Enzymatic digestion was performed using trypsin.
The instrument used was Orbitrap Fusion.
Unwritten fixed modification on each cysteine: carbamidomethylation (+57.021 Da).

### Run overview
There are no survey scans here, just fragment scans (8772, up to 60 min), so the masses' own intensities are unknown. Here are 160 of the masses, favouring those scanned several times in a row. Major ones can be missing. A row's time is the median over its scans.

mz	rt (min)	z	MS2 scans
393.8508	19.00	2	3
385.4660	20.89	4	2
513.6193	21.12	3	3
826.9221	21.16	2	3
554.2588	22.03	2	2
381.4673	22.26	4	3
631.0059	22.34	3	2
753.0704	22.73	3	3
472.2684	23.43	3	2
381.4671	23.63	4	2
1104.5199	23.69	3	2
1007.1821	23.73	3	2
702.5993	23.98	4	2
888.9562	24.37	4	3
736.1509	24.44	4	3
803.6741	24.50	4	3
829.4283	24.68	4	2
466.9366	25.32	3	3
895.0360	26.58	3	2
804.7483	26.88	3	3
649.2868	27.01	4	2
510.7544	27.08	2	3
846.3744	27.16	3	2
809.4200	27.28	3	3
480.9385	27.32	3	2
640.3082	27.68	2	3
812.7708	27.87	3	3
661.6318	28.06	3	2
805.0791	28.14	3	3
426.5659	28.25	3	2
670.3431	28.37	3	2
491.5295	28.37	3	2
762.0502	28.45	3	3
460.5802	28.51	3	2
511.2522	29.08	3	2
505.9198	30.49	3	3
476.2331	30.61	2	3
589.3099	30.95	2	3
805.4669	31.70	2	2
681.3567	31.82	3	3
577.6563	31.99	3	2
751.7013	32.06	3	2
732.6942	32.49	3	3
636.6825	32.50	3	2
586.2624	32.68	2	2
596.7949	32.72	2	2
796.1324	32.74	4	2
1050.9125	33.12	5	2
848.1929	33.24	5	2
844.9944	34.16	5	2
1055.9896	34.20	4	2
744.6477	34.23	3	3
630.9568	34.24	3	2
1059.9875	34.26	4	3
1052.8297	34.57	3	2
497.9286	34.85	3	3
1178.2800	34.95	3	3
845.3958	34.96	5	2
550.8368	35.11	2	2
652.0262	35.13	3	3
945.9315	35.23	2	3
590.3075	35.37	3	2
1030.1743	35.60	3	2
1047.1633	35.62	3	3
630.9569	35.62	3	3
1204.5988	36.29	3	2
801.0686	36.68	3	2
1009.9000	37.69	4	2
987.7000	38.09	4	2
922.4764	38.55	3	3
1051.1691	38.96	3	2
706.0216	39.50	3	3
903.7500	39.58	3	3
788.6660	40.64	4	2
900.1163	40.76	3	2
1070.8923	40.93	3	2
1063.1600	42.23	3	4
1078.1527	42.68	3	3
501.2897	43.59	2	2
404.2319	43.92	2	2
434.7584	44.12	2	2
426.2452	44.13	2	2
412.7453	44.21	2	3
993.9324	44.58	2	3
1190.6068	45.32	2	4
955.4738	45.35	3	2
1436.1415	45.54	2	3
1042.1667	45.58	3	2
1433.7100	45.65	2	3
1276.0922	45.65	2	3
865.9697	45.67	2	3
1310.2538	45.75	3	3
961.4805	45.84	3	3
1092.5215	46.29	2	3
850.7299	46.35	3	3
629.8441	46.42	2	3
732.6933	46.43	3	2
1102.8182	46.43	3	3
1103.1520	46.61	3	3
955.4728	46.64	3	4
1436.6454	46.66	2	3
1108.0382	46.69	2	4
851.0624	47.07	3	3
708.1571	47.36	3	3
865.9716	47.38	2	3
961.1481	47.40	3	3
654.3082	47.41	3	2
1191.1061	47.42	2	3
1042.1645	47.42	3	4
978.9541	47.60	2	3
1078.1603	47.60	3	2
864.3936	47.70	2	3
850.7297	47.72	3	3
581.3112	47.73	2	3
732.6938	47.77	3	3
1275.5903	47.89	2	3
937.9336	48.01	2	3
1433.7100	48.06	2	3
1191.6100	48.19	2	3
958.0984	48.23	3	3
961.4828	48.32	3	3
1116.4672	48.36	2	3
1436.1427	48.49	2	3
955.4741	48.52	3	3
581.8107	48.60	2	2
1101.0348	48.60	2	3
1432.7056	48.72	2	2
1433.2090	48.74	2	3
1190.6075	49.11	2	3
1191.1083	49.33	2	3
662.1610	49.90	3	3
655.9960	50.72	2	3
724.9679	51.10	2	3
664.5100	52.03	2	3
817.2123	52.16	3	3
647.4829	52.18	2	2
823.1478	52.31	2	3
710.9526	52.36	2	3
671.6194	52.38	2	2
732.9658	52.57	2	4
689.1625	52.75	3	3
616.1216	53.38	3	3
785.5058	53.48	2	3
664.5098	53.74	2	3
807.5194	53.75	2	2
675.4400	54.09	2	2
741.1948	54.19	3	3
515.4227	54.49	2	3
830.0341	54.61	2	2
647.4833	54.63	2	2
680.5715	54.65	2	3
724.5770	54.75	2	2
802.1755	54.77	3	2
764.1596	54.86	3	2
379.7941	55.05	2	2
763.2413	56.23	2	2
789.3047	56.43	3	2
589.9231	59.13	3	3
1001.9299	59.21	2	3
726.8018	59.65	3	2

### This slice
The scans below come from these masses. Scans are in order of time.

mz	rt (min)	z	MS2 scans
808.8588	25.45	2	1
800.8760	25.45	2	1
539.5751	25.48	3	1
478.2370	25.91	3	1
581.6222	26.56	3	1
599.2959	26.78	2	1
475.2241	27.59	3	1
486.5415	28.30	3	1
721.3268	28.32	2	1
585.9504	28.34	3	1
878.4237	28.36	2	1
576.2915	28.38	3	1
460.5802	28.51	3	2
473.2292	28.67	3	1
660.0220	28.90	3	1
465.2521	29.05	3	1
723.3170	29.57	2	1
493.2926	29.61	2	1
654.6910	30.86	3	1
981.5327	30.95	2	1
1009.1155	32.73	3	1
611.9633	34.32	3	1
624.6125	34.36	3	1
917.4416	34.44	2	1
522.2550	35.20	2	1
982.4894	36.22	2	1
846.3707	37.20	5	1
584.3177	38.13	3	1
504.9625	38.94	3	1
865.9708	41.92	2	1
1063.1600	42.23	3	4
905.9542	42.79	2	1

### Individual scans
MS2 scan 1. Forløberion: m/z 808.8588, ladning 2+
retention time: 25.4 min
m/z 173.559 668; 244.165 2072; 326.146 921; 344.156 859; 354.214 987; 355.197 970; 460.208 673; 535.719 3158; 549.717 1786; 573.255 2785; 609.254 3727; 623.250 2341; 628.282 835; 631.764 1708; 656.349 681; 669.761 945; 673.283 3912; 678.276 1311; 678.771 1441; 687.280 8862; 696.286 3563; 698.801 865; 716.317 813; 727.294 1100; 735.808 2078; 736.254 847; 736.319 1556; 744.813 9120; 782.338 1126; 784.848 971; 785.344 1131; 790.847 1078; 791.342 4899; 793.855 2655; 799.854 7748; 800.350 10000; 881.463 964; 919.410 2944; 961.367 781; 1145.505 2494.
Top hit: GAGSAQPEPQHFQPK with a calcium ion in place of two protons (+37.947 Da) (unlocalised)
Assignment confidence: 0.90
Annotated peaks: 244.165 is y2, 326.146 is b5-H2O, 344.156 is b5, 354.214 is y3-H2O, 355.197 is y3-NH3, 549.717 is b11²⁺, 573.255 is y9²⁺, 623.250 is b12²⁺, 628.282 is y10-H2O²⁺, 656.349 is y5, 678.276 is b13-H2O²⁺, 678.771 is b13-NH3²⁺, 687.280 is b13²⁺, 716.317 is y12²⁺, 727.294 is b14-NH3²⁺, 735.808 is b14²⁺, 736.254 is b8, 736.319 is y13-NH3²⁺, 799.854 is precursor-H2O²⁺, 800.350 is precursor-NH3²⁺, 881.463 is y7, 961.367 is b10, 1145.505 is y9

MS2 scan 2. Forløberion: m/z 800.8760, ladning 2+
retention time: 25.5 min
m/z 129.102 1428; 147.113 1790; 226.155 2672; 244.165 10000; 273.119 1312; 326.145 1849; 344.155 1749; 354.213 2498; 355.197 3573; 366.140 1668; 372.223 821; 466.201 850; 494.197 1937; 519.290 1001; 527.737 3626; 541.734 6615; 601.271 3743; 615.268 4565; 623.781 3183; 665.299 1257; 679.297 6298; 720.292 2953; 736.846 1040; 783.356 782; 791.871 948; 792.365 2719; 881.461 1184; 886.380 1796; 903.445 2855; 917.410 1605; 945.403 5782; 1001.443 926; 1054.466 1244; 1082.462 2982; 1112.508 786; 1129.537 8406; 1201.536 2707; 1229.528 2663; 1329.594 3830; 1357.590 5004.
Against scan 1, this peptide measures about 15.97 Da lighter. Recurring here: scan 1's b5, y2 and y7. Shifted by that mass, divided by the ion's charge: scan 1's b8 to 720.292, b10 to 945.403, b11²⁺ to 541.734, b12²⁺ to 615.268, b13²⁺ to 679.297.
Top hit: GAGSAQPEPQHFQPK, carrying a sodium ion in place of a proton (+21.982 Da) at an undetermined site
Assignment confidence: 0.90
Annotated peaks: 129.102 is y1-H2O, 147.113 is y1, 226.155 is y2-H2O, 244.165 is y2, 273.119 is b4, 326.145 is b5-H2O, 344.155 is b5, 354.213 is y3-H2O, 355.197 is y3-NH3, 372.223 is y3, 519.290 is y4, 541.734 is b11²⁺, 615.268 is b12²⁺, 679.297 is b13²⁺, 720.292 is b8, 736.846 is y13²⁺, 791.871 is precursor-H2O²⁺, 792.365 is precursor-NH3²⁺, 881.461 is y7, 917.410 is a10, 945.403 is b10, 1054.466 is a11, 1082.462 is b11, 1112.508 is y9-NH3, 1129.537 is y9, 1201.536 is a12, 1229.528 is b12, 1329.594 is a13, 1357.590 is b13

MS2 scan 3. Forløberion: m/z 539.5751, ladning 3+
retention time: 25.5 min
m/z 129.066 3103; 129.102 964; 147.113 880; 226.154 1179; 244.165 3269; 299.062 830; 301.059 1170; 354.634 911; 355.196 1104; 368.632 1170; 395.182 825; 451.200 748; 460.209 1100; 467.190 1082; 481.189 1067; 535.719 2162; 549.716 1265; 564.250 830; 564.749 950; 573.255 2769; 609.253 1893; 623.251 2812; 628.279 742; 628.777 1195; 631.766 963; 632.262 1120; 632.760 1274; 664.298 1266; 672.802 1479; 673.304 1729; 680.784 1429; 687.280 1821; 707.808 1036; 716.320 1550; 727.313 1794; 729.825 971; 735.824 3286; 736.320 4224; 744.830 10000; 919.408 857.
Same neutral mass and time as scan 1, whose b11²⁺, b12²⁺, b13²⁺, b14²⁺, y2, y9²⁺ and y12²⁺ are here too. So it is probably the same peptide, though this scan can't settle it alone.
Top hit: no reliable match

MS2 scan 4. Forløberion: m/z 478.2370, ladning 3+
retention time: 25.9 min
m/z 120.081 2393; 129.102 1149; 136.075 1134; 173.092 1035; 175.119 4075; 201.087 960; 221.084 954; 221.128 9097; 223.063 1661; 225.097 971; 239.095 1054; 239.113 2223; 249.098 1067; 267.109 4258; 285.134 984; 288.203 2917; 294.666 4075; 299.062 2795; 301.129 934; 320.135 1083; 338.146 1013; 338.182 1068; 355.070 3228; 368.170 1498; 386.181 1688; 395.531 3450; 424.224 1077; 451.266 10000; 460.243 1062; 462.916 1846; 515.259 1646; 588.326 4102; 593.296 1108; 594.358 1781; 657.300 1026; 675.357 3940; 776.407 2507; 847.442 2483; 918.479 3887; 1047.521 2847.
Top hit: TFHEAATSHYIR
Assignment confidence: 0.99
Annotated peaks: 120.081 is F immonium, 136.075 is Y immonium, 173.092 is internal AT, 175.119 is y1, 201.087 is internal EA, 221.128 is a2, 225.097 is internal SH, 239.113 is internal HE-CO, 249.098 is internal HE-H2O, 267.109 is internal HE, 285.134 is internal FH, 288.203 is y2, 294.666 is y4²⁺, 301.129 is internal HY, 320.135 is internal HEA-H2O, 338.146 is internal HEA, 338.182 is y5²⁺, 368.170 is b3-H2O, 386.181 is b3, 395.531 is y10³⁺, 424.224 is y7²⁺, 451.266 is y3, 515.259 is y9-H2O²⁺, 588.326 is y4, 657.300 is b6, 675.357 is y5, 776.407 is y6, 847.442 is y7, 918.479 is y8, 1047.521 is y9

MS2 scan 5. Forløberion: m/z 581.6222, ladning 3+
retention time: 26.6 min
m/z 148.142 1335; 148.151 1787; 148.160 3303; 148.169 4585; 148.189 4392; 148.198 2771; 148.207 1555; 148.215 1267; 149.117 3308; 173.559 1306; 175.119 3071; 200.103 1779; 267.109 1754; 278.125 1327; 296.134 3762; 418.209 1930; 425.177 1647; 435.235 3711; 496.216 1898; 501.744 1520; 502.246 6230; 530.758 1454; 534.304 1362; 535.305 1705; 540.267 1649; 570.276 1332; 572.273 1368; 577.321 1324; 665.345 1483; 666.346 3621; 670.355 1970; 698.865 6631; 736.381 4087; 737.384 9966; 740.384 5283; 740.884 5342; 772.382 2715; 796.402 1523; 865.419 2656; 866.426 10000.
Top hit: AQM[Oxidation]GPYAFQRPPHAR
Assignment confidence: 0.90
Annotated peaks: 175.119 is y1, 200.103 is b2, 577.321 is y5, 670.355 is y11²⁺, 698.865 is y12²⁺, 740.384 is y13-CH4SO²⁺, 740.884 is y13-CH4SO²⁺ isotope, 772.382 is y13²⁺

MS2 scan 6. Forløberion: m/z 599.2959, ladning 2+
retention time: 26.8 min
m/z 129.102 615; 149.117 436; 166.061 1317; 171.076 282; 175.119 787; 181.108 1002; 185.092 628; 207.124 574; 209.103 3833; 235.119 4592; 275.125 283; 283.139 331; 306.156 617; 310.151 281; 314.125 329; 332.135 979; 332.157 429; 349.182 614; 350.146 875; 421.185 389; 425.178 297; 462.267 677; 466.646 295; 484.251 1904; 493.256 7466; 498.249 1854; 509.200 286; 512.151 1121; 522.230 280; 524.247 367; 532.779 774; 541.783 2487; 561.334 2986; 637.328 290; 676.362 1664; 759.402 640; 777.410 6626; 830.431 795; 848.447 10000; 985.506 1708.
Top hit: DPHATDVISSR
Assignment confidence: 0.99
Annotated peaks: 175.119 is y1, 181.108 is internal HA-CO, 185.092 is a2, 207.124 is internal PH-CO, 209.103 is internal HA, 235.119 is internal PH, 306.156 is internal PHA, 310.151 is internal HAT, 332.135 is b3-H2O, 332.157 is y3-NH3, 349.182 is y3, 350.146 is b3, 421.185 is b4, 425.178 is internal HATD, 462.267 is y4, 484.251 is y9-H2O²⁺, 493.256 is y9²⁺, 522.230 is b5, 532.779 is y10-H2O²⁺, 541.783 is y10²⁺, 561.334 is y5, 676.362 is y6, 759.402 is y7-H2O, 777.410 is y7, 830.431 is y8-H2O, 848.447 is y8, 985.506 is y9

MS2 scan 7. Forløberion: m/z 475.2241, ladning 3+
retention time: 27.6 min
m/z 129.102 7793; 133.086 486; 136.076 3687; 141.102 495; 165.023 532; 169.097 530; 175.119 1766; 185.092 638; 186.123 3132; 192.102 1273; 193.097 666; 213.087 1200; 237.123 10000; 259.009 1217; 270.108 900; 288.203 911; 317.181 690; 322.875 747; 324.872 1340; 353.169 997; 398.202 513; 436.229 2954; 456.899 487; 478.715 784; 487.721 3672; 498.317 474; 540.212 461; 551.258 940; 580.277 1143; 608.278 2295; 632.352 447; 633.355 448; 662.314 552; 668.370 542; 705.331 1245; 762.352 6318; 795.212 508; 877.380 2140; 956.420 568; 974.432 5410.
Top hit: TYGKPDGPGDAW[Trp->Kynurenin]R
Assignment confidence: 0.90
Annotated peaks: 136.076 is Y immonium, 175.119 is y1, 185.092 is internal PD-CO, 186.123 is internal GK, 213.087 is internal PD, 237.123 is a2, 270.108 is internal PDG, 353.169 is y6²⁺, 398.202 is internal GKPD, 436.229 is y3, 478.715 is y9-H2O²⁺, 487.721 is y9²⁺, 551.258 is y4, 580.277 is y11²⁺, 608.278 is y5, 662.314 is b6, 705.331 is y6, 762.352 is y7, 877.380 is y8, 956.420 is y9-H2O, 974.432 is y9

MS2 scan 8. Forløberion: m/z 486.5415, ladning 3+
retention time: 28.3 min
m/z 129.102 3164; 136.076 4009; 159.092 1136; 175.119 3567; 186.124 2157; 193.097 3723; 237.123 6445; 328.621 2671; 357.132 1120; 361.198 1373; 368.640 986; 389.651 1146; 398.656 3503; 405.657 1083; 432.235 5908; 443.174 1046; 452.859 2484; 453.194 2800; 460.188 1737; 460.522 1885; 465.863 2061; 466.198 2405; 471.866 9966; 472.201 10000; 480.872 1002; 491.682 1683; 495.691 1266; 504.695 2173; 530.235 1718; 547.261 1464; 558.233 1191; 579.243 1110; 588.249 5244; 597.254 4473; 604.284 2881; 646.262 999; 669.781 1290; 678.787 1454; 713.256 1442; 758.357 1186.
Compared with scan 7, the neutral mass is about 33.95 Da heavier. The peaks in common include that scan's y1. Moved by the same mass, divided by the ion's charge: that scan's y9²⁺ to 504.695, y11²⁺ to 597.254.
Top hit: TYGKPDGPGDAWR and a calcium ion in place of two protons (+37.947 Da), position not fixed by the fragments
Assignment confidence: 0.90
Annotated peaks: 136.076 is Y immonium, 159.092 is W immonium, 175.119 is y1, 186.124 is internal GK, 237.123 is a2, 361.198 is y2, 432.235 is y3, 452.859 is y12³⁺, 453.194 is y12³⁺ isotope, 495.691 is y9-H2O²⁺, 504.695 is y9²⁺, 530.235 is y4-NH3, 547.261 is y4, 588.249 is y11-H2O²⁺, 597.254 is y11²⁺, 604.284 is y5, 669.781 is y12-H2O²⁺, 678.787 is y12²⁺, 758.357 is y7

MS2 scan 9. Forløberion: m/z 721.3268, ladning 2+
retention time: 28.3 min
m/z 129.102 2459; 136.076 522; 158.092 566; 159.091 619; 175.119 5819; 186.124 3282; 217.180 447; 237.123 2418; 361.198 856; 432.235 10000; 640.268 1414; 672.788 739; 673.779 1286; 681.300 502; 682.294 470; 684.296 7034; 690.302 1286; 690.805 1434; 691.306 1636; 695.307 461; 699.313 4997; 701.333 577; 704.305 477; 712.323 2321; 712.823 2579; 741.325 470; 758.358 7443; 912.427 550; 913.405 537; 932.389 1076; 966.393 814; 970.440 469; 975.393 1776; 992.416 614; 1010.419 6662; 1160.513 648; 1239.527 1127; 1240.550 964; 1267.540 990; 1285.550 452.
Against scan 8, the neutral mass is about 15.96 Da lighter. Shared peaks include that scan's y1, y2, y3 and y7.
Top hit: TYGKPDGPGDAWR plus a sodium ion in place of a proton (+21.982 Da), site not determined
Assignment confidence: 0.90
Annotated peaks: 136.076 is Y immonium, 158.092 is y1-NH3, 159.091 is W immonium, 175.119 is y1, 186.124 is internal GK, 237.123 is a2, 361.198 is y2, 432.235 is y3, 684.296 is b6, 701.333 is y6, 712.323 is precursor-H2O²⁺, 712.823 is precursor-H2O²⁺ isotope, 758.358 is y7, 975.393 is y9-NH3, 992.416 is y9, 1010.419 is b10, 1160.513 is y11-NH3, 1267.540 is b12

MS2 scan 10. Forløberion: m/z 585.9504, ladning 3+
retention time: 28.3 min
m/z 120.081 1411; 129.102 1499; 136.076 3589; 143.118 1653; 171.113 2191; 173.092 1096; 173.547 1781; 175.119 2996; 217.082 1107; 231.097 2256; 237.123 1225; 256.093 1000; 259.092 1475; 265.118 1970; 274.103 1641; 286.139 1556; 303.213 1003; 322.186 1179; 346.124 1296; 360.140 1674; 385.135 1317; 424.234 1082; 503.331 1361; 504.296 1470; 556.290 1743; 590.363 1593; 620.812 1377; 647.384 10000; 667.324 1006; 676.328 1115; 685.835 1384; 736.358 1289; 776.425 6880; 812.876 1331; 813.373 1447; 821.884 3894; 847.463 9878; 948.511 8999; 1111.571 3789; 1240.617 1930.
Top hit: LGDTEEYTAEGSSIKR
Assignment confidence: 0.99
Annotated peaks: 136.076 is Y immonium, 143.118 is a2, 171.113 is b2, 173.092 is internal TA, 175.119 is y1, 217.082 is internal DT, 231.097 is internal TE, 237.123 is internal YT-CO, 256.093 is internal GDT-H2O, 259.092 is internal EE, 265.118 is internal YT, 274.103 is internal GDT, 286.139 is b3, 303.213 is y2, 346.124 is internal DTE, 360.140 is internal TEE, 424.234 is y8²⁺, 503.331 is y4, 556.290 is y10²⁺, 590.363 is y5, 620.812 is y11²⁺, 647.384 is y6, 676.328 is y12-H2O²⁺, 776.425 is y7, 812.876 is y15-H2O²⁺, 813.373 is y15-NH3²⁺, 821.884 is y15²⁺, 847.463 is y8, 948.511 is y9, 1111.571 is y10, 1240.617 is y11

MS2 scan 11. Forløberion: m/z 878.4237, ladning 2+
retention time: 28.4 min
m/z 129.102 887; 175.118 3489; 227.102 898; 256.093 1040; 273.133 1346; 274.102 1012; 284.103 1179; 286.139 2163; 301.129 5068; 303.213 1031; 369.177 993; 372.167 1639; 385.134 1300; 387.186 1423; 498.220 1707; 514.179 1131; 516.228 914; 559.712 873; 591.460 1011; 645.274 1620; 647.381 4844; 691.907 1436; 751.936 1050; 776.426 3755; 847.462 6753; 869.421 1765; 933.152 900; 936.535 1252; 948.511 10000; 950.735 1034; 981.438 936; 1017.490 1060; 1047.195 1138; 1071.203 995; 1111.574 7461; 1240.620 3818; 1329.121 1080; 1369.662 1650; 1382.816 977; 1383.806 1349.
Same neutral mass as scan 10, at another charge and at about the same time. The peaks in common include that scan's y1, y2, y6, y7, y8, y9, y10 and y11.
Top hit: LGDTEEYTAEGSSIKR
Assignment confidence: 0.99
Annotated peaks: 175.118 is y1, 256.093 is internal GDT-H2O, 274.102 is internal GDT, 286.139 is b3, 303.213 is y2, 369.177 is b4-H2O, 387.186 is b4, 498.220 is b5-H2O, 516.228 is b5, 645.274 is b6, 647.381 is y6, 776.426 is y7, 847.462 is y8, 869.421 is precursor-H2O²⁺, 948.511 is y9, 1111.574 is y10, 1240.620 is y11, 1369.662 is y12

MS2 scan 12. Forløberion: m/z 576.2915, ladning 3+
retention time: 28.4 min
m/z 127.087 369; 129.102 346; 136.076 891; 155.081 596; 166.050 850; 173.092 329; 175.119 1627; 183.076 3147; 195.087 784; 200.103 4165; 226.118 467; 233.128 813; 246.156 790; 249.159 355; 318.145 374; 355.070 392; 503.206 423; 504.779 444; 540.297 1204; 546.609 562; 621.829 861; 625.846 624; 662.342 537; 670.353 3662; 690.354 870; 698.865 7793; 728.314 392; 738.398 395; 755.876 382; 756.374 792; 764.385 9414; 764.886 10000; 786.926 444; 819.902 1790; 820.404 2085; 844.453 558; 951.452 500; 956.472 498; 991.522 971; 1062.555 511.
Compared with scan 5, the neutral mass is about 15.99 Da lighter. Shared peaks include that scan's b2, y1, y11²⁺ and y12²⁺. Shifted by that mass, divided by the ion's charge: scan 5's y13²⁺ to 764.385.
Top hit: AQMGPYAFQRPPHAR
Assignment confidence: 0.99
Annotated peaks: 127.087 is internal GP-CO, 136.076 is Y immonium, 155.081 is internal GP, 175.119 is y1, 183.076 is b2-NH3, 200.103 is b2, 246.156 is y2, 318.145 is internal GPY, 504.779 is y8²⁺, 540.297 is y9²⁺, 621.829 is y10²⁺, 670.353 is y11²⁺, 690.354 is y12-NH3²⁺, 698.865 is y12²⁺, 755.876 is y13-NH3²⁺, 764.385 is y13²⁺, 764.886 is y13²⁺ isotope, 819.902 is y14-NH3²⁺, 820.404 is y14-NH3²⁺ isotope, 844.453 is y7-NH3, 991.522 is y8-NH3, 1062.555 is y9-NH3

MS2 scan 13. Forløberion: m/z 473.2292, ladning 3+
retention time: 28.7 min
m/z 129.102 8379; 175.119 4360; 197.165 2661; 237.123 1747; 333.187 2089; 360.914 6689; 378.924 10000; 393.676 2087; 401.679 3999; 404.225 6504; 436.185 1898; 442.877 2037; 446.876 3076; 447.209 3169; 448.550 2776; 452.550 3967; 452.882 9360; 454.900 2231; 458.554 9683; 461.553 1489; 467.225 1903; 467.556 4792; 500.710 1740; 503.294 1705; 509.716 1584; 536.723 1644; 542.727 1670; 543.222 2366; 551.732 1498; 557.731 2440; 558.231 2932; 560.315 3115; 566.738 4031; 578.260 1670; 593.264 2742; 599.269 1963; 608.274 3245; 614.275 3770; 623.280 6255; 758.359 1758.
Top hit: KLNSETFGVASAR with a calcium ion in place of two protons (+37.947 Da); the site is not settled
Assignment confidence: 0.40
Annotated peaks: 175.119 is y1, 333.187 is y3, 404.225 is y4, 467.225 is precursor-H2O³⁺, 467.556 is precursor-NH3³⁺, 503.294 is y5, 560.315 is y6

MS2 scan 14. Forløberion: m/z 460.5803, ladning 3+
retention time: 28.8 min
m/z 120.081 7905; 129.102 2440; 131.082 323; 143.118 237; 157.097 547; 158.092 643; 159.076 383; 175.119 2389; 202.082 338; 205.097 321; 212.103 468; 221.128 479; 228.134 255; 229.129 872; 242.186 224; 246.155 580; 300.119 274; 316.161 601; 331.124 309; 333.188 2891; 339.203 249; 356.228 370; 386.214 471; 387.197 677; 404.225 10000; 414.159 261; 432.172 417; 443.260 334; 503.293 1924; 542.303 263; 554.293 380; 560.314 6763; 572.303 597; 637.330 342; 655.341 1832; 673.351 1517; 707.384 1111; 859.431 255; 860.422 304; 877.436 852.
Top hit: KLNSETFGVASAR
Assignment confidence: 0.99
Annotated peaks: 120.081 is F immonium, 129.102 is internal GV-CO, 131.082 is internal AS-CO, 157.097 is internal GV, 158.092 is y1-NH3, 159.076 is internal AS, 175.119 is y1, 202.082 is internal NS, 205.097 is internal FG, 228.134 is internal LN, 229.129 is y2-NH3, 242.186 is b2, 246.155 is y2, 316.161 is y3-NH3, 331.124 is internal NSE, 333.188 is y3, 339.203 is b3-NH3, 356.228 is b3, 386.214 is y4-H2O, 387.197 is y4-NH3, 404.225 is y4, 432.172 is internal NSET, 443.260 is b4, 503.293 is y5, 542.303 is y6-H2O, 554.293 is b5-H2O, 560.314 is y6, 572.303 is b5, 655.341 is b6-H2O, 673.351 is b6, 707.384 is y7, 859.431 is b8-H2O, 860.422 is b8-NH3, 877.436 is b8

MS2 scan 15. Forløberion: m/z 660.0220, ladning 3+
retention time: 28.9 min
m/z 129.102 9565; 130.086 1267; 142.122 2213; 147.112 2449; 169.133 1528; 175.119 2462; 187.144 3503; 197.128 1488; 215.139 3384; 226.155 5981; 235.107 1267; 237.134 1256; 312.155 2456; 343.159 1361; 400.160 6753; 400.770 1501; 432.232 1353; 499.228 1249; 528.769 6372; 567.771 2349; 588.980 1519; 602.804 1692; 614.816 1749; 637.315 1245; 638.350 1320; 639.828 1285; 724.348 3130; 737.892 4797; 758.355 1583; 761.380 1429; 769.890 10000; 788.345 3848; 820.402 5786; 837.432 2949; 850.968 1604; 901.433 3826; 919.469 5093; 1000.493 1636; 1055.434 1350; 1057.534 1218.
Top hit: ITPKPVDVQVISHNM[Oxidation]QR
Assignment confidence: 0.90
Annotated peaks: 175.119 is y1, 187.144 is a2, 197.128 is b2-H2O, 215.139 is b2, 312.155 is internal PVD, 343.159 is internal DVQ, 637.315 is y5-CH4SO, 638.350 is internal PVDVQV, 724.348 is y6-CH4SO, 737.892 is y13-CH4SO²⁺, 761.380 is y13-NH3²⁺, 769.890 is y13²⁺, 788.345 is y6, 837.432 is y7-CH4SO, 901.433 is y7, 1000.493 is y8

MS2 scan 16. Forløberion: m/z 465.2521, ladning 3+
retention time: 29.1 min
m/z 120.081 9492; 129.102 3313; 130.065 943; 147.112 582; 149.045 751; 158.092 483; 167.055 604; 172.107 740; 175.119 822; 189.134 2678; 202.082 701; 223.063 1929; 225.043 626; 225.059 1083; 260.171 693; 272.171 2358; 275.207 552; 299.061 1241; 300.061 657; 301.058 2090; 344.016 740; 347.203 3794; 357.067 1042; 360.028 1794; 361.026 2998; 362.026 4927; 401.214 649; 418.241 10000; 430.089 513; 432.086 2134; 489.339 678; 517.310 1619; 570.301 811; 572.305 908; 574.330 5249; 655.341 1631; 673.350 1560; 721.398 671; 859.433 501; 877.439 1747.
Relative to scan 14, this peptide measures about 14.02 Da heavier. Recurring here: that scan's b5, b6 and b8. Shifted by that mass: scan 14's y1 to 189.134, y2 to 260.171, y3 to 347.203, y4 to 418.241, y5 to 517.310.
Top hit: KLNSETFGVASAR[Methyl]
Assignment confidence: 0.90
Annotated peaks: 120.081 is F immonium, 172.107 is y1-NH3, 189.134 is y1, 202.082 is internal NS, 260.171 is y2, 347.203 is y3, 401.214 is y4-NH3, 418.241 is y4, 517.310 is y5, 572.305 is b5, 574.330 is y6, 655.341 is b6-H2O, 673.350 is b6, 721.398 is y7, 859.433 is b8-H2O, 877.439 is b8

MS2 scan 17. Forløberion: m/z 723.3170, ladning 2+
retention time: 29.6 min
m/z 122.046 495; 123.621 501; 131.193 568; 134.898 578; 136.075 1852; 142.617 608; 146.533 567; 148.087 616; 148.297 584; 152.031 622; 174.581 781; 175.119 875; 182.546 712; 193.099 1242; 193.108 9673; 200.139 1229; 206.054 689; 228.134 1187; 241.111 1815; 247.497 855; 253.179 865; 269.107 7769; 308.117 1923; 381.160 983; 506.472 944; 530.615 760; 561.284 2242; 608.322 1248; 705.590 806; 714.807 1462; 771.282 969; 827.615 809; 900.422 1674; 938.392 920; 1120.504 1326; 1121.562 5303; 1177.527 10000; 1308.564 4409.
Top hit: HMGGYYEVGYGGR
Assignment confidence: 0.99
Annotated peaks: 136.075 is Y immonium, 175.119 is y1, 241.111 is a2, 269.107 is b2, 308.117 is b3-H2O, 714.807 is precursor-NH3²⁺, 900.422 is y8, 1120.504 is y10, 1177.527 is y11, 1308.564 is y12

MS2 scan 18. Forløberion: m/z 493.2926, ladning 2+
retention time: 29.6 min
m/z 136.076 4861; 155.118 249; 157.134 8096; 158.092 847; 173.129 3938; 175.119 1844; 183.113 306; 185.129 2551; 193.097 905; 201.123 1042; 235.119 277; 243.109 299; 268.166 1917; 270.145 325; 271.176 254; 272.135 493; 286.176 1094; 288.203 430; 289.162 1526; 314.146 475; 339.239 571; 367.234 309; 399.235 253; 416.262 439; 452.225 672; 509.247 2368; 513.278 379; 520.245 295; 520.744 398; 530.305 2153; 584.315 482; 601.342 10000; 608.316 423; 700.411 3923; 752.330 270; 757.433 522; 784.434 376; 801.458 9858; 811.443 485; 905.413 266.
Top hit: AITVANQIR
Assignment confidence: 0.99
Annotated peaks: 157.134 is a2, 158.092 is y1-NH3, 173.129 is internal TV-CO, 175.119 is y1, 183.113 is internal TV-H2O, 185.129 is b2, 201.123 is internal TV, 243.109 is internal NQ, 268.166 is b3-H2O, 271.176 is y2-NH3, 286.176 is b3, 288.203 is y2, 314.146 is internal ANQ, 367.234 is b4-H2O, 399.235 is y3-NH3, 416.262 is y3, 513.278 is y4-NH3, 530.305 is y4, 584.315 is y5-NH3, 601.342 is y5, 700.411 is y6, 784.434 is y7-NH3, 801.458 is y7

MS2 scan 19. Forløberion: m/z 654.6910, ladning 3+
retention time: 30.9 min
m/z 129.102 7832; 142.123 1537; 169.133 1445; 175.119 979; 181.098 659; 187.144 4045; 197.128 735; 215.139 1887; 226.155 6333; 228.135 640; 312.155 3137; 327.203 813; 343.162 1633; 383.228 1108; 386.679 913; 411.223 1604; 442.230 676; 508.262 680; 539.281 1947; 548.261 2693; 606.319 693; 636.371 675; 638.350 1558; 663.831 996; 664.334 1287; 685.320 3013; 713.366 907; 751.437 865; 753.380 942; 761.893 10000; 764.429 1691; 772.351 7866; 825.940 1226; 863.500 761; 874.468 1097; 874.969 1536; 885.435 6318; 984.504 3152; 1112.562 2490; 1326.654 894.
Relative to scan 15, the neutral mass is about 15.99 Da lighter. Shared peaks include that scan's b2 and y1. Moved by the same mass, divided by the ion's charge: that scan's y6 to 772.351, y7 to 885.435, y8 to 984.504, y13²⁺ to 761.893.
Top hit: ITPKPVDVQVISHNMQR
Assignment confidence: 0.99
Annotated peaks: 175.119 is y1, 187.144 is a2, 197.128 is b2-H2O, 215.139 is b2, 226.155 is internal PK, 228.135 is internal VQ, 312.155 is internal PVD, 327.203 is internal TPK, 343.162 is y5²⁺, 386.679 is y6²⁺, 411.223 is internal PVDV, 442.230 is internal VDVQ, 539.281 is internal PVDVQ, 548.261 is y4, 606.319 is y10²⁺, 636.371 is internal PKPVDV, 638.350 is internal PVDVQV, 663.831 is y11²⁺, 664.334 is y11²⁺ isotope, 685.320 is y5, 713.366 is y12²⁺, 751.437 is b7, 753.380 is y13-NH3²⁺, 761.893 is y13²⁺, 772.351 is y6, 825.940 is y14²⁺, 874.468 is y15²⁺, 874.969 is y15²⁺ isotope, 885.435 is y7, 984.504 is y8, 1112.562 is y9, 1326.654 is y11

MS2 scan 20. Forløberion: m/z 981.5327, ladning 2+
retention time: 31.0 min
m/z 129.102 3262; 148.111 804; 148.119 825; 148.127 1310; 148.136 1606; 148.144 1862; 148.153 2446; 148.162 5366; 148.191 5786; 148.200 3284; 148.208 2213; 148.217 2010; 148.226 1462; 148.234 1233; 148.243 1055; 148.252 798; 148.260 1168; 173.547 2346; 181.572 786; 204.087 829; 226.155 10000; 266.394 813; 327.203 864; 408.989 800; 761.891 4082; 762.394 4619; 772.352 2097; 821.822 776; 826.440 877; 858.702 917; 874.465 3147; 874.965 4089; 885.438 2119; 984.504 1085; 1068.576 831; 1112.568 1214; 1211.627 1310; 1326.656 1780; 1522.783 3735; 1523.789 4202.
The same neutral mass as scan 19, at another charge and at about the same time. The peaks in common include that scan's y6, y7, y8, y9, y11, y13²⁺ and y15²⁺.
Top hit: ITPKPVDVQVISHNMQR
Assignment confidence: 0.99
Annotated peaks: 327.203 is internal TPK, 761.891 is y13²⁺, 762.394 is y13²⁺ isotope, 772.352 is y6, 874.465 is y15²⁺, 874.965 is y15²⁺ isotope, 885.438 is y7, 984.504 is y8, 1112.568 is y9, 1211.627 is y10, 1326.656 is y11, 1522.783 is y13, 1523.789 is y13 isotope

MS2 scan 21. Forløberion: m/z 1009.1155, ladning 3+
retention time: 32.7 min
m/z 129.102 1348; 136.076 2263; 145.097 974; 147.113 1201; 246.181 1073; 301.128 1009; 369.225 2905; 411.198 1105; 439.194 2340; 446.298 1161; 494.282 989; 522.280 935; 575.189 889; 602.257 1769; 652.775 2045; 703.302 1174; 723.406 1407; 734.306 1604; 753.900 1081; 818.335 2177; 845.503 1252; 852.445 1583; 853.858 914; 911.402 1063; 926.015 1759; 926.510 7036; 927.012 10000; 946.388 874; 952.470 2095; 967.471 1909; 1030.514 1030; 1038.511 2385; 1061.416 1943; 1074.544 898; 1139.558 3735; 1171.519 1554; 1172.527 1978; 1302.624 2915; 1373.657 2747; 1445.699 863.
Top hit: TAEHYTDQDKDYNAAYTADEYNSLVK
Assignment confidence: 0.99
Annotated peaks: 129.102 is y1-H2O, 136.076 is Y immonium, 145.097 is a2, 147.113 is y1, 246.181 is y2, 301.128 is internal HY, 411.198 is a4, 439.194 is b4, 446.298 is y4, 602.257 is b5, 652.775 is b11²⁺, 703.302 is b6, 723.406 is y6, 734.306 is b12²⁺, 818.335 is b7, 852.445 is y7, 853.858 is b15-NH3²⁺, 946.388 is b8, 967.471 is y8, 1038.511 is y9, 1061.416 is b9, 1139.558 is y10, 1302.624 is y11, 1373.657 is y12

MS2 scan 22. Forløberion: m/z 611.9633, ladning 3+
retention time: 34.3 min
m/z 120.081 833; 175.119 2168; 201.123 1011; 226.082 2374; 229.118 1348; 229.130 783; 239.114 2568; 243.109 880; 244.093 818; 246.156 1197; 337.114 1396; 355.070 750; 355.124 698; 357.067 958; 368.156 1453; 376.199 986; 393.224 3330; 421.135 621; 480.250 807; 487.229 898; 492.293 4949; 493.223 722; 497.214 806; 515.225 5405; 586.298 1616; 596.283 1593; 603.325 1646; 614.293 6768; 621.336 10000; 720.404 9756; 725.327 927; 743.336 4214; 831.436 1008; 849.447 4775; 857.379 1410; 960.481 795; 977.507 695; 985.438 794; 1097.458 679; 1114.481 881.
Top hit: HTEFVENQEVEVFAR
Assignment confidence: 0.99
Annotated peaks: 120.081 is F immonium, 175.119 is y1, 201.123 is internal VE-CO, 226.082 is internal EN-H2O, 229.118 is internal VE, 229.130 is y2-NH3, 239.114 is b2, 243.109 is internal NQ, 244.093 is internal EN, 246.156 is y2, 368.156 is b3, 376.199 is y3-NH3, 393.224 is y3, 480.250 is y8-H2O²⁺, 487.229 is a4, 492.293 is y4, 493.223 is b8²⁺, 497.214 is b4-H2O, 515.225 is b4, 586.298 is a5, 596.283 is b5-H2O, 603.325 is y5-H2O, 614.293 is b5, 621.336 is y5, 720.404 is y6, 725.327 is b6-H2O, 743.336 is b6, 831.436 is y7-H2O, 849.447 is y7, 857.379 is b7, 960.481 is y8-NH3, 977.507 is y8, 985.438 is b8, 1097.458 is b9-NH3, 1114.481 is b9

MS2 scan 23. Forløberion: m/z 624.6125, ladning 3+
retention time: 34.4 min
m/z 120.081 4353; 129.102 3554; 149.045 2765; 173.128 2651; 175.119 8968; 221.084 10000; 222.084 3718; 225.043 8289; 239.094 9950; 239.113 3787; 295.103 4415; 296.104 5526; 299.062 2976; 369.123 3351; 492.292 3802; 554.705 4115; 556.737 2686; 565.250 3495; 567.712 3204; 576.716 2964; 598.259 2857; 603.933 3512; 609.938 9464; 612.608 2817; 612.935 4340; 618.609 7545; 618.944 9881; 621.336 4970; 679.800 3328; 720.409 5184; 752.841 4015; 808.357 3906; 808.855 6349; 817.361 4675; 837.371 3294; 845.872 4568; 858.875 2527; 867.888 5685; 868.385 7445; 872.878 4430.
Relative to scan 22, this peptide measures about 37.95 Da heavier. Shared peaks include scan 22's b2, y1, y4, y5 and y6.
Top hit: HTEFVENQEVEVFAR + a calcium ion in place of two protons (+37.947 Da) (site open)
Assignment confidence: 0.90
Annotated peaks: 120.081 is F immonium, 175.119 is y1, 239.113 is b2, 492.292 is y4, 567.712 is b9-H2O²⁺, 576.716 is b9²⁺, 618.609 is precursor-H2O³⁺, 618.944 is precursor-NH3³⁺, 621.336 is y5, 720.409 is y6, 752.841 is y12²⁺, 808.357 is y13-H2O²⁺, 808.855 is y13-NH3²⁺, 817.361 is y13²⁺, 858.875 is y14-H2O²⁺, 867.888 is y14²⁺, 868.385 is y14²⁺ isotope

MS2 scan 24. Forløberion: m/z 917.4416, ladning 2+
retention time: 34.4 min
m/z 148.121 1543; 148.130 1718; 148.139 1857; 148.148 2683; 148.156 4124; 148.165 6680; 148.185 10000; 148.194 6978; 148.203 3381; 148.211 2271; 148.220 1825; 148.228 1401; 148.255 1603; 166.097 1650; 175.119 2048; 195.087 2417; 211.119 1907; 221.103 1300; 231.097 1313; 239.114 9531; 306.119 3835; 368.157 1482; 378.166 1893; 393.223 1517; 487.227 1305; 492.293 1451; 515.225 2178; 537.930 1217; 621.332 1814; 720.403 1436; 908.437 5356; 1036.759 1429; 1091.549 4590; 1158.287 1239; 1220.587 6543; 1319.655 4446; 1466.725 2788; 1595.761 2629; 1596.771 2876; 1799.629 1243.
The same neutral mass as scan 22, in a different charge state and at about the same time. The peaks in common include scan 22's b2, b3, b4, y1, y3, y4, y5 and y6.
Top hit: HTEFVENQEVEVFAR
Assignment confidence: 0.99
Annotated peaks: 175.119 is y1, 211.119 is a2, 221.103 is b2-H2O, 231.097 is internal TE, 239.114 is b2, 368.157 is b3, 378.166 is internal TEF, 393.223 is y3, 487.227 is a4, 492.293 is y4, 515.225 is b4, 621.332 is y5, 720.403 is y6, 908.437 is precursor-H2O²⁺, 1091.549 is y9, 1220.587 is y10, 1319.655 is y11, 1466.725 is y12, 1595.761 is y13, 1596.771 is y13 isotope

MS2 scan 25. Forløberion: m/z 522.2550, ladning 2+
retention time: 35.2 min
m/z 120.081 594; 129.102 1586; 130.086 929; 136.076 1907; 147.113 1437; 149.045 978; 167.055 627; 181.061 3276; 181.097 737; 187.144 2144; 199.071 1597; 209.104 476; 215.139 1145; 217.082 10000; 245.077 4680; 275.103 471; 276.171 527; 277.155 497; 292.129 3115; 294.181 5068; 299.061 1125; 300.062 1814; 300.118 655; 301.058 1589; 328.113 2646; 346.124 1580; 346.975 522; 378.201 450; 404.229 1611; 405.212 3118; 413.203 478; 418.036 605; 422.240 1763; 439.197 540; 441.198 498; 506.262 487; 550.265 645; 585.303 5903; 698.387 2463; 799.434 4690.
Top hit: DETLYQFK
Assignment confidence: 0.99
Annotated peaks: 120.081 is F immonium, 129.102 is y1-H2O, 130.086 is y1-NH3, 136.076 is Y immonium, 147.113 is y1, 187.144 is internal TL-CO, 215.139 is internal TL, 217.082 is a2, 245.077 is b2, 276.171 is y2-H2O, 277.155 is y2-NH3, 292.129 is internal YQ, 294.181 is y2, 328.113 is b3-H2O, 346.124 is b3, 378.201 is internal TLY, 404.229 is y3-H2O, 405.212 is y3-NH3, 422.240 is y3, 439.197 is internal YQF, 441.198 is b4-H2O, 506.262 is internal TLYQ, 585.303 is y4, 698.387 is y5, 799.434 is y6

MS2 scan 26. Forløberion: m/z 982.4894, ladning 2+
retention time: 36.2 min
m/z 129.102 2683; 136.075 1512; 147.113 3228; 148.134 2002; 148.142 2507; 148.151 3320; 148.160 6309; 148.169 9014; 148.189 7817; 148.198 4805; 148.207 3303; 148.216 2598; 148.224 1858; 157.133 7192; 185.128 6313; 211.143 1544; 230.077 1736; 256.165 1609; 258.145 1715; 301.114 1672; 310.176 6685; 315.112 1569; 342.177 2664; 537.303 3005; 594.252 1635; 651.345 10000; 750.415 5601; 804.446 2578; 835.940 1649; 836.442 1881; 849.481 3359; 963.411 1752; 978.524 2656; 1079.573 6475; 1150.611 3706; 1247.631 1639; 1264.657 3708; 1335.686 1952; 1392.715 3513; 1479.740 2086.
Top hit: ALADNSGANATEVVNNIYK
Assignment confidence: 0.99
Annotated peaks: 129.102 is y1-H2O, 136.075 is Y immonium, 147.113 is y1, 157.133 is a2, 185.128 is b2, 230.077 is internal DN, 256.165 is b3, 301.114 is internal ADN, 310.176 is y2, 342.177 is internal NNI, 537.303 is y4, 651.345 is y5, 750.415 is y6, 849.481 is y7, 978.524 is y8, 1079.573 is y9, 1150.611 is y10, 1247.631 is y11-NH3, 1264.657 is y11, 1335.686 is y12, 1392.715 is y13, 1479.740 is y14

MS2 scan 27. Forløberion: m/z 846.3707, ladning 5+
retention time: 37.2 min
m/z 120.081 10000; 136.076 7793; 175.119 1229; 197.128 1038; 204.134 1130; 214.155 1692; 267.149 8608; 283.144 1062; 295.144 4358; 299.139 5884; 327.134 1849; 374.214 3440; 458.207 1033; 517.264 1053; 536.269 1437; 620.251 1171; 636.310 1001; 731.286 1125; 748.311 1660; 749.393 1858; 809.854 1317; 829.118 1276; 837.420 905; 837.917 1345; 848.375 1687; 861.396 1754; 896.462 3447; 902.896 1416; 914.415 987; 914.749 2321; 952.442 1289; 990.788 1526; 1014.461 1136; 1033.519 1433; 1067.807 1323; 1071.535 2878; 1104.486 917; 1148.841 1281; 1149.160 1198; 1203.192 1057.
Top hit: FFYYYDQCADIAKPDRLPDDDGACCHHFIFDAQR with an M+1 precursor
Assignment confidence: 0.90
Annotated peaks: 120.081 is F immonium, 136.076 is Y immonium, 175.119 is y1, 267.149 is a2, 295.144 is b2, 299.139 is internal YY-CO, 327.134 is internal YY, 374.214 is y3, 458.207 is b3, 517.264 is y8²⁺, 636.310 is y5, 749.393 is y6, 809.854 is y13²⁺, 896.462 is y7, 914.415 is y23³⁺, 914.749 is y23³⁺ isotope, 1033.519 is y8

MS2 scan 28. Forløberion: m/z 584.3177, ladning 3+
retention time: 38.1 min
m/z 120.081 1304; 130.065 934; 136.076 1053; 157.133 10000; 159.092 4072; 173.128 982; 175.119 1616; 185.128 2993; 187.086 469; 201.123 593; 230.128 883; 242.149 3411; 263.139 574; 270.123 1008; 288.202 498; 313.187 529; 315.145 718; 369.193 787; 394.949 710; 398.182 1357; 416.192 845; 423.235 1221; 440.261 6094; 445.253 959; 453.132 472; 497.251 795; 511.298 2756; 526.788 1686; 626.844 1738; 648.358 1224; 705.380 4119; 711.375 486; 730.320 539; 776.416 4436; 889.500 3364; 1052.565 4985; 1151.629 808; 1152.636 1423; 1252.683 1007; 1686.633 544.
Top hit: ALGAWTVYLAGHAPPAR
Assignment confidence: 0.99
Annotated peaks: 136.076 is Y immonium, 157.133 is a2, 159.092 is W immonium, 173.128 is internal TV-CO, 175.119 is y1, 185.128 is b2, 201.123 is internal TV, 242.149 is b3, 263.139 is internal VY, 313.187 is b4, 315.145 is internal GAW, 416.192 is internal GAWT, 423.235 is y4-NH3, 440.261 is y4, 445.253 is y9²⁺, 511.298 is y5, 526.788 is y10²⁺, 626.844 is y12²⁺, 648.358 is y6, 705.380 is y7, 711.375 is y13-NH3²⁺, 776.416 is y8, 889.500 is y9, 1052.565 is y10, 1151.629 is y11, 1252.683 is y12

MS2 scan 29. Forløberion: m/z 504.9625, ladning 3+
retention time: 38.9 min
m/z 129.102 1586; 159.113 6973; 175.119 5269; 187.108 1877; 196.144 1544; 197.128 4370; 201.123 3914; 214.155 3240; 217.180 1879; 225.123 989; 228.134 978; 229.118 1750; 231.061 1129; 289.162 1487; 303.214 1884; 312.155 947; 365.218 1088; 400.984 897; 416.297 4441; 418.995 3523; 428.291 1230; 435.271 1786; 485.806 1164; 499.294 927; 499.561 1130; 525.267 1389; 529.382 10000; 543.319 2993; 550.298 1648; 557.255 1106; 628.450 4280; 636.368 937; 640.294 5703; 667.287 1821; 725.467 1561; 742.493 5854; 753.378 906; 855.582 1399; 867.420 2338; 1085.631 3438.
Top hit: QLSVDDLNVLIKR
Assignment confidence: 0.99
Annotated peaks: 159.113 is internal SV-CO, 175.119 is y1, 187.108 is internal SV, 201.123 is internal LS, 214.155 is a2, 225.123 is b2-NH3, 228.134 is internal LN, 229.118 is internal DL, 231.061 is internal DD, 303.214 is y2, 312.155 is b3-NH3, 416.297 is y3, 428.291 is y7²⁺, 485.806 is y8²⁺, 525.267 is b5-H2O, 529.382 is y4, 543.319 is y9²⁺, 628.450 is y5, 636.368 is y11²⁺, 640.294 is b6-H2O, 725.467 is y6-NH3, 742.493 is y6, 753.378 is b7-H2O, 855.582 is y7, 867.420 is b8-H2O, 1085.631 is y9

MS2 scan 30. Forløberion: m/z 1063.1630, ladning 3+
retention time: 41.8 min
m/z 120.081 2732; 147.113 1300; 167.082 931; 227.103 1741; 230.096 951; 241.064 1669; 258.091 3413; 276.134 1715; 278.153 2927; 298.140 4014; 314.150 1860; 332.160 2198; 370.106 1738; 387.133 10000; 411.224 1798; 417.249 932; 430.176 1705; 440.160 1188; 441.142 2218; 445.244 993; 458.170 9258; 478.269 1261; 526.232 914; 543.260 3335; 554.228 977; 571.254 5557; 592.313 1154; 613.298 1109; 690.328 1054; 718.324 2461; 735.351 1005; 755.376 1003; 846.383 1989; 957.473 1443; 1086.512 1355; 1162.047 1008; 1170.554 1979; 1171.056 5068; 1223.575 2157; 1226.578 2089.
Top hit: unidentified

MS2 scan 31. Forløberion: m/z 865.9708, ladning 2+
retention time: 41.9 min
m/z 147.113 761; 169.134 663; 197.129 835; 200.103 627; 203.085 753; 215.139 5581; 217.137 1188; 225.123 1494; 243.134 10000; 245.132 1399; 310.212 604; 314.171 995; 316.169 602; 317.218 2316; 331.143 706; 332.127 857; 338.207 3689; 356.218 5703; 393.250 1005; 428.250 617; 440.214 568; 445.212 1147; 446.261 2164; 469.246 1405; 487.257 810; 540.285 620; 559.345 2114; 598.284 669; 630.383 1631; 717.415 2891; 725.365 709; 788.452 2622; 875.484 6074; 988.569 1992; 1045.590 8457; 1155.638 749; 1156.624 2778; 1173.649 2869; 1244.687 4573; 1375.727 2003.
Top hit: ELLMAQGLSASALEGLK
Assignment confidence: 0.99
Annotated peaks: 147.113 is y1, 200.103 is internal AQ, 203.085 is internal MA, 215.139 is a2, 217.137 is internal LM-CO, 225.123 is b2-H2O, 243.134 is b2, 245.132 is internal LM, 314.171 is internal ALE, 316.169 is internal LMA, 317.218 is y3, 331.143 is internal MAQ, 338.207 is b3-H2O, 356.218 is b3, 428.250 is y4-H2O, 446.261 is y4, 469.246 is b4-H2O, 487.257 is b4, 540.285 is b5-H2O, 559.345 is y5, 630.383 is y6, 717.415 is y7, 725.365 is b7-H2O, 788.452 is y8, 875.484 is y9, 988.569 is y10, 1045.590 is y11, 1155.638 is y12-H2O, 1156.624 is y12-NH3, 1173.649 is y12, 1244.687 is y13, 1375.727 is y14

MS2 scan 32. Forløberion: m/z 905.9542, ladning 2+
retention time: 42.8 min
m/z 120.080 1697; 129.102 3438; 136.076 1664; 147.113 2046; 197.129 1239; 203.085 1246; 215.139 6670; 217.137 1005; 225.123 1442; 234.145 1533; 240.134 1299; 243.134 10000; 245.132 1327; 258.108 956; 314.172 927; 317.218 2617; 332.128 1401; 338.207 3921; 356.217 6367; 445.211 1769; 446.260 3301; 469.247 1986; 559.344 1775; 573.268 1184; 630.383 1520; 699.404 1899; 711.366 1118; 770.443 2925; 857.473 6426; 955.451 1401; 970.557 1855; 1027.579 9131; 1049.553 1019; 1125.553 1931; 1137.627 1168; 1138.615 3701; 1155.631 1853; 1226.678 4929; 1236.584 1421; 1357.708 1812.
Relative to scan 31, this peptide measures about 79.97 Da heavier. Recurring here: that scan's b2, b3, y1, y3, y4, y5 and y6. Moved by the same mass: scan 31's y9 to 955.451, y11 to 1125.553.
Top hit: ELLMAQGLSAS[Phospho]ALEGLK
Assignment confidence: 0.95
Annotated peaks: 129.102 is y1-H2O, 147.113 is y1, 203.085 is internal MA, 215.139 is a2, 217.137 is internal LM-CO, 225.123 is b2-H2O, 243.134 is b2, 245.132 is internal LM, 314.172 is internal ALE, 317.218 is y3, 338.207 is b3-H2O, 356.217 is b3, 446.260 is y4, 469.247 is b4-H2O, 559.344 is y5, 630.383 is y6, 699.404 is y7-H3PO4, 770.443 is y8-H3PO4, 857.473 is y9-H3PO4, 955.451 is y9, 970.557 is y10-H3PO4, 1027.579 is y11-H3PO4, 1125.553 is y11, 1155.631 is y12-H3PO4, 1226.678 is y13-H3PO4, 1236.584 is y12-NH3, 1357.708 is y14-H3PO4

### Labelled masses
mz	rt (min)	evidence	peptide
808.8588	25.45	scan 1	GAGSAQPEPQHFQPK and a calcium ion in place of two protons (+37.947 Da), position not fixed by the fragments
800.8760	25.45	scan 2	GAGSAQPEPQHFQPK, carrying a sodium ion in place of a proton (+21.982 Da) at an undetermined site
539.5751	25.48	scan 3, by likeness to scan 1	GAGSAQPEPQHFQPK with a calcium ion in place of two protons (+37.947 Da) (unlocalised)
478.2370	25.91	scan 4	TFHEAATSHYIR
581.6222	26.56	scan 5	AQM[Oxidation]GPYAFQRPPHAR
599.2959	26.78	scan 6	DPHATDVISSR
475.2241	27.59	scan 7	TYGKPDGPGDAW[Trp->Kynurenin]R
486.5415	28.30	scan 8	TYGKPDGPGDAWR plus a calcium ion in place of two protons (+37.947 Da), site not determined
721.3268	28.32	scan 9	TYGKPDGPGDAWR plus a sodium ion in place of a proton (+21.982 Da), site not determined
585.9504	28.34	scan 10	LGDTEEYTAEGSSIKR
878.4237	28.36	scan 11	LGDTEEYTAEGSSIKR
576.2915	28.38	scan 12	AQMGPYAFQRPPHAR
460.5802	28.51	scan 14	KLNSETFGVASAR
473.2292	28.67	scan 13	KLNSETFGVASAR plus a calcium ion in place of two protons (+37.947 Da), site not determined (only a guess)
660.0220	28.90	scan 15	ITPKPVDVQVISHNM[Oxidation]QR
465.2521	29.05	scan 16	KLNSETFGVASAR[Methyl]
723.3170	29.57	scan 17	HMGGYYEVGYGGR
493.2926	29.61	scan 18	AITVANQIR
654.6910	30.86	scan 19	ITPKPVDVQVISHNMQR
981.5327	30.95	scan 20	ITPKPVDVQVISHNMQR
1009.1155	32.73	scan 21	TAEHYTDQDKDYNAAYTADEYNSLVK
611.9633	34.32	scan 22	HTEFVENQEVEVFAR
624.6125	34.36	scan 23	HTEFVENQEVEVFAR with a calcium ion in place of two protons (+37.947 Da); the site is not settled
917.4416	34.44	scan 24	HTEFVENQEVEVFAR
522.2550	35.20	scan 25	DETLYQFK
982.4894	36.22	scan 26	ALADNSGANATEVVNNIYK
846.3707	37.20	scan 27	FFYYYDQCADIAKPDRLPDDDGACCHHFIFDAQR with an M+1 precursor
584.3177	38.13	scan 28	ALGAWTVYLAGHAPPAR
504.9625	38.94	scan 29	QLSVDDLNVLIKR
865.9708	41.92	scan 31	ELLMAQGLSASALEGLK
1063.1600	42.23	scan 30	unlabelled
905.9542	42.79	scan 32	ELLMAQGLSAS[Phospho]ALEGLK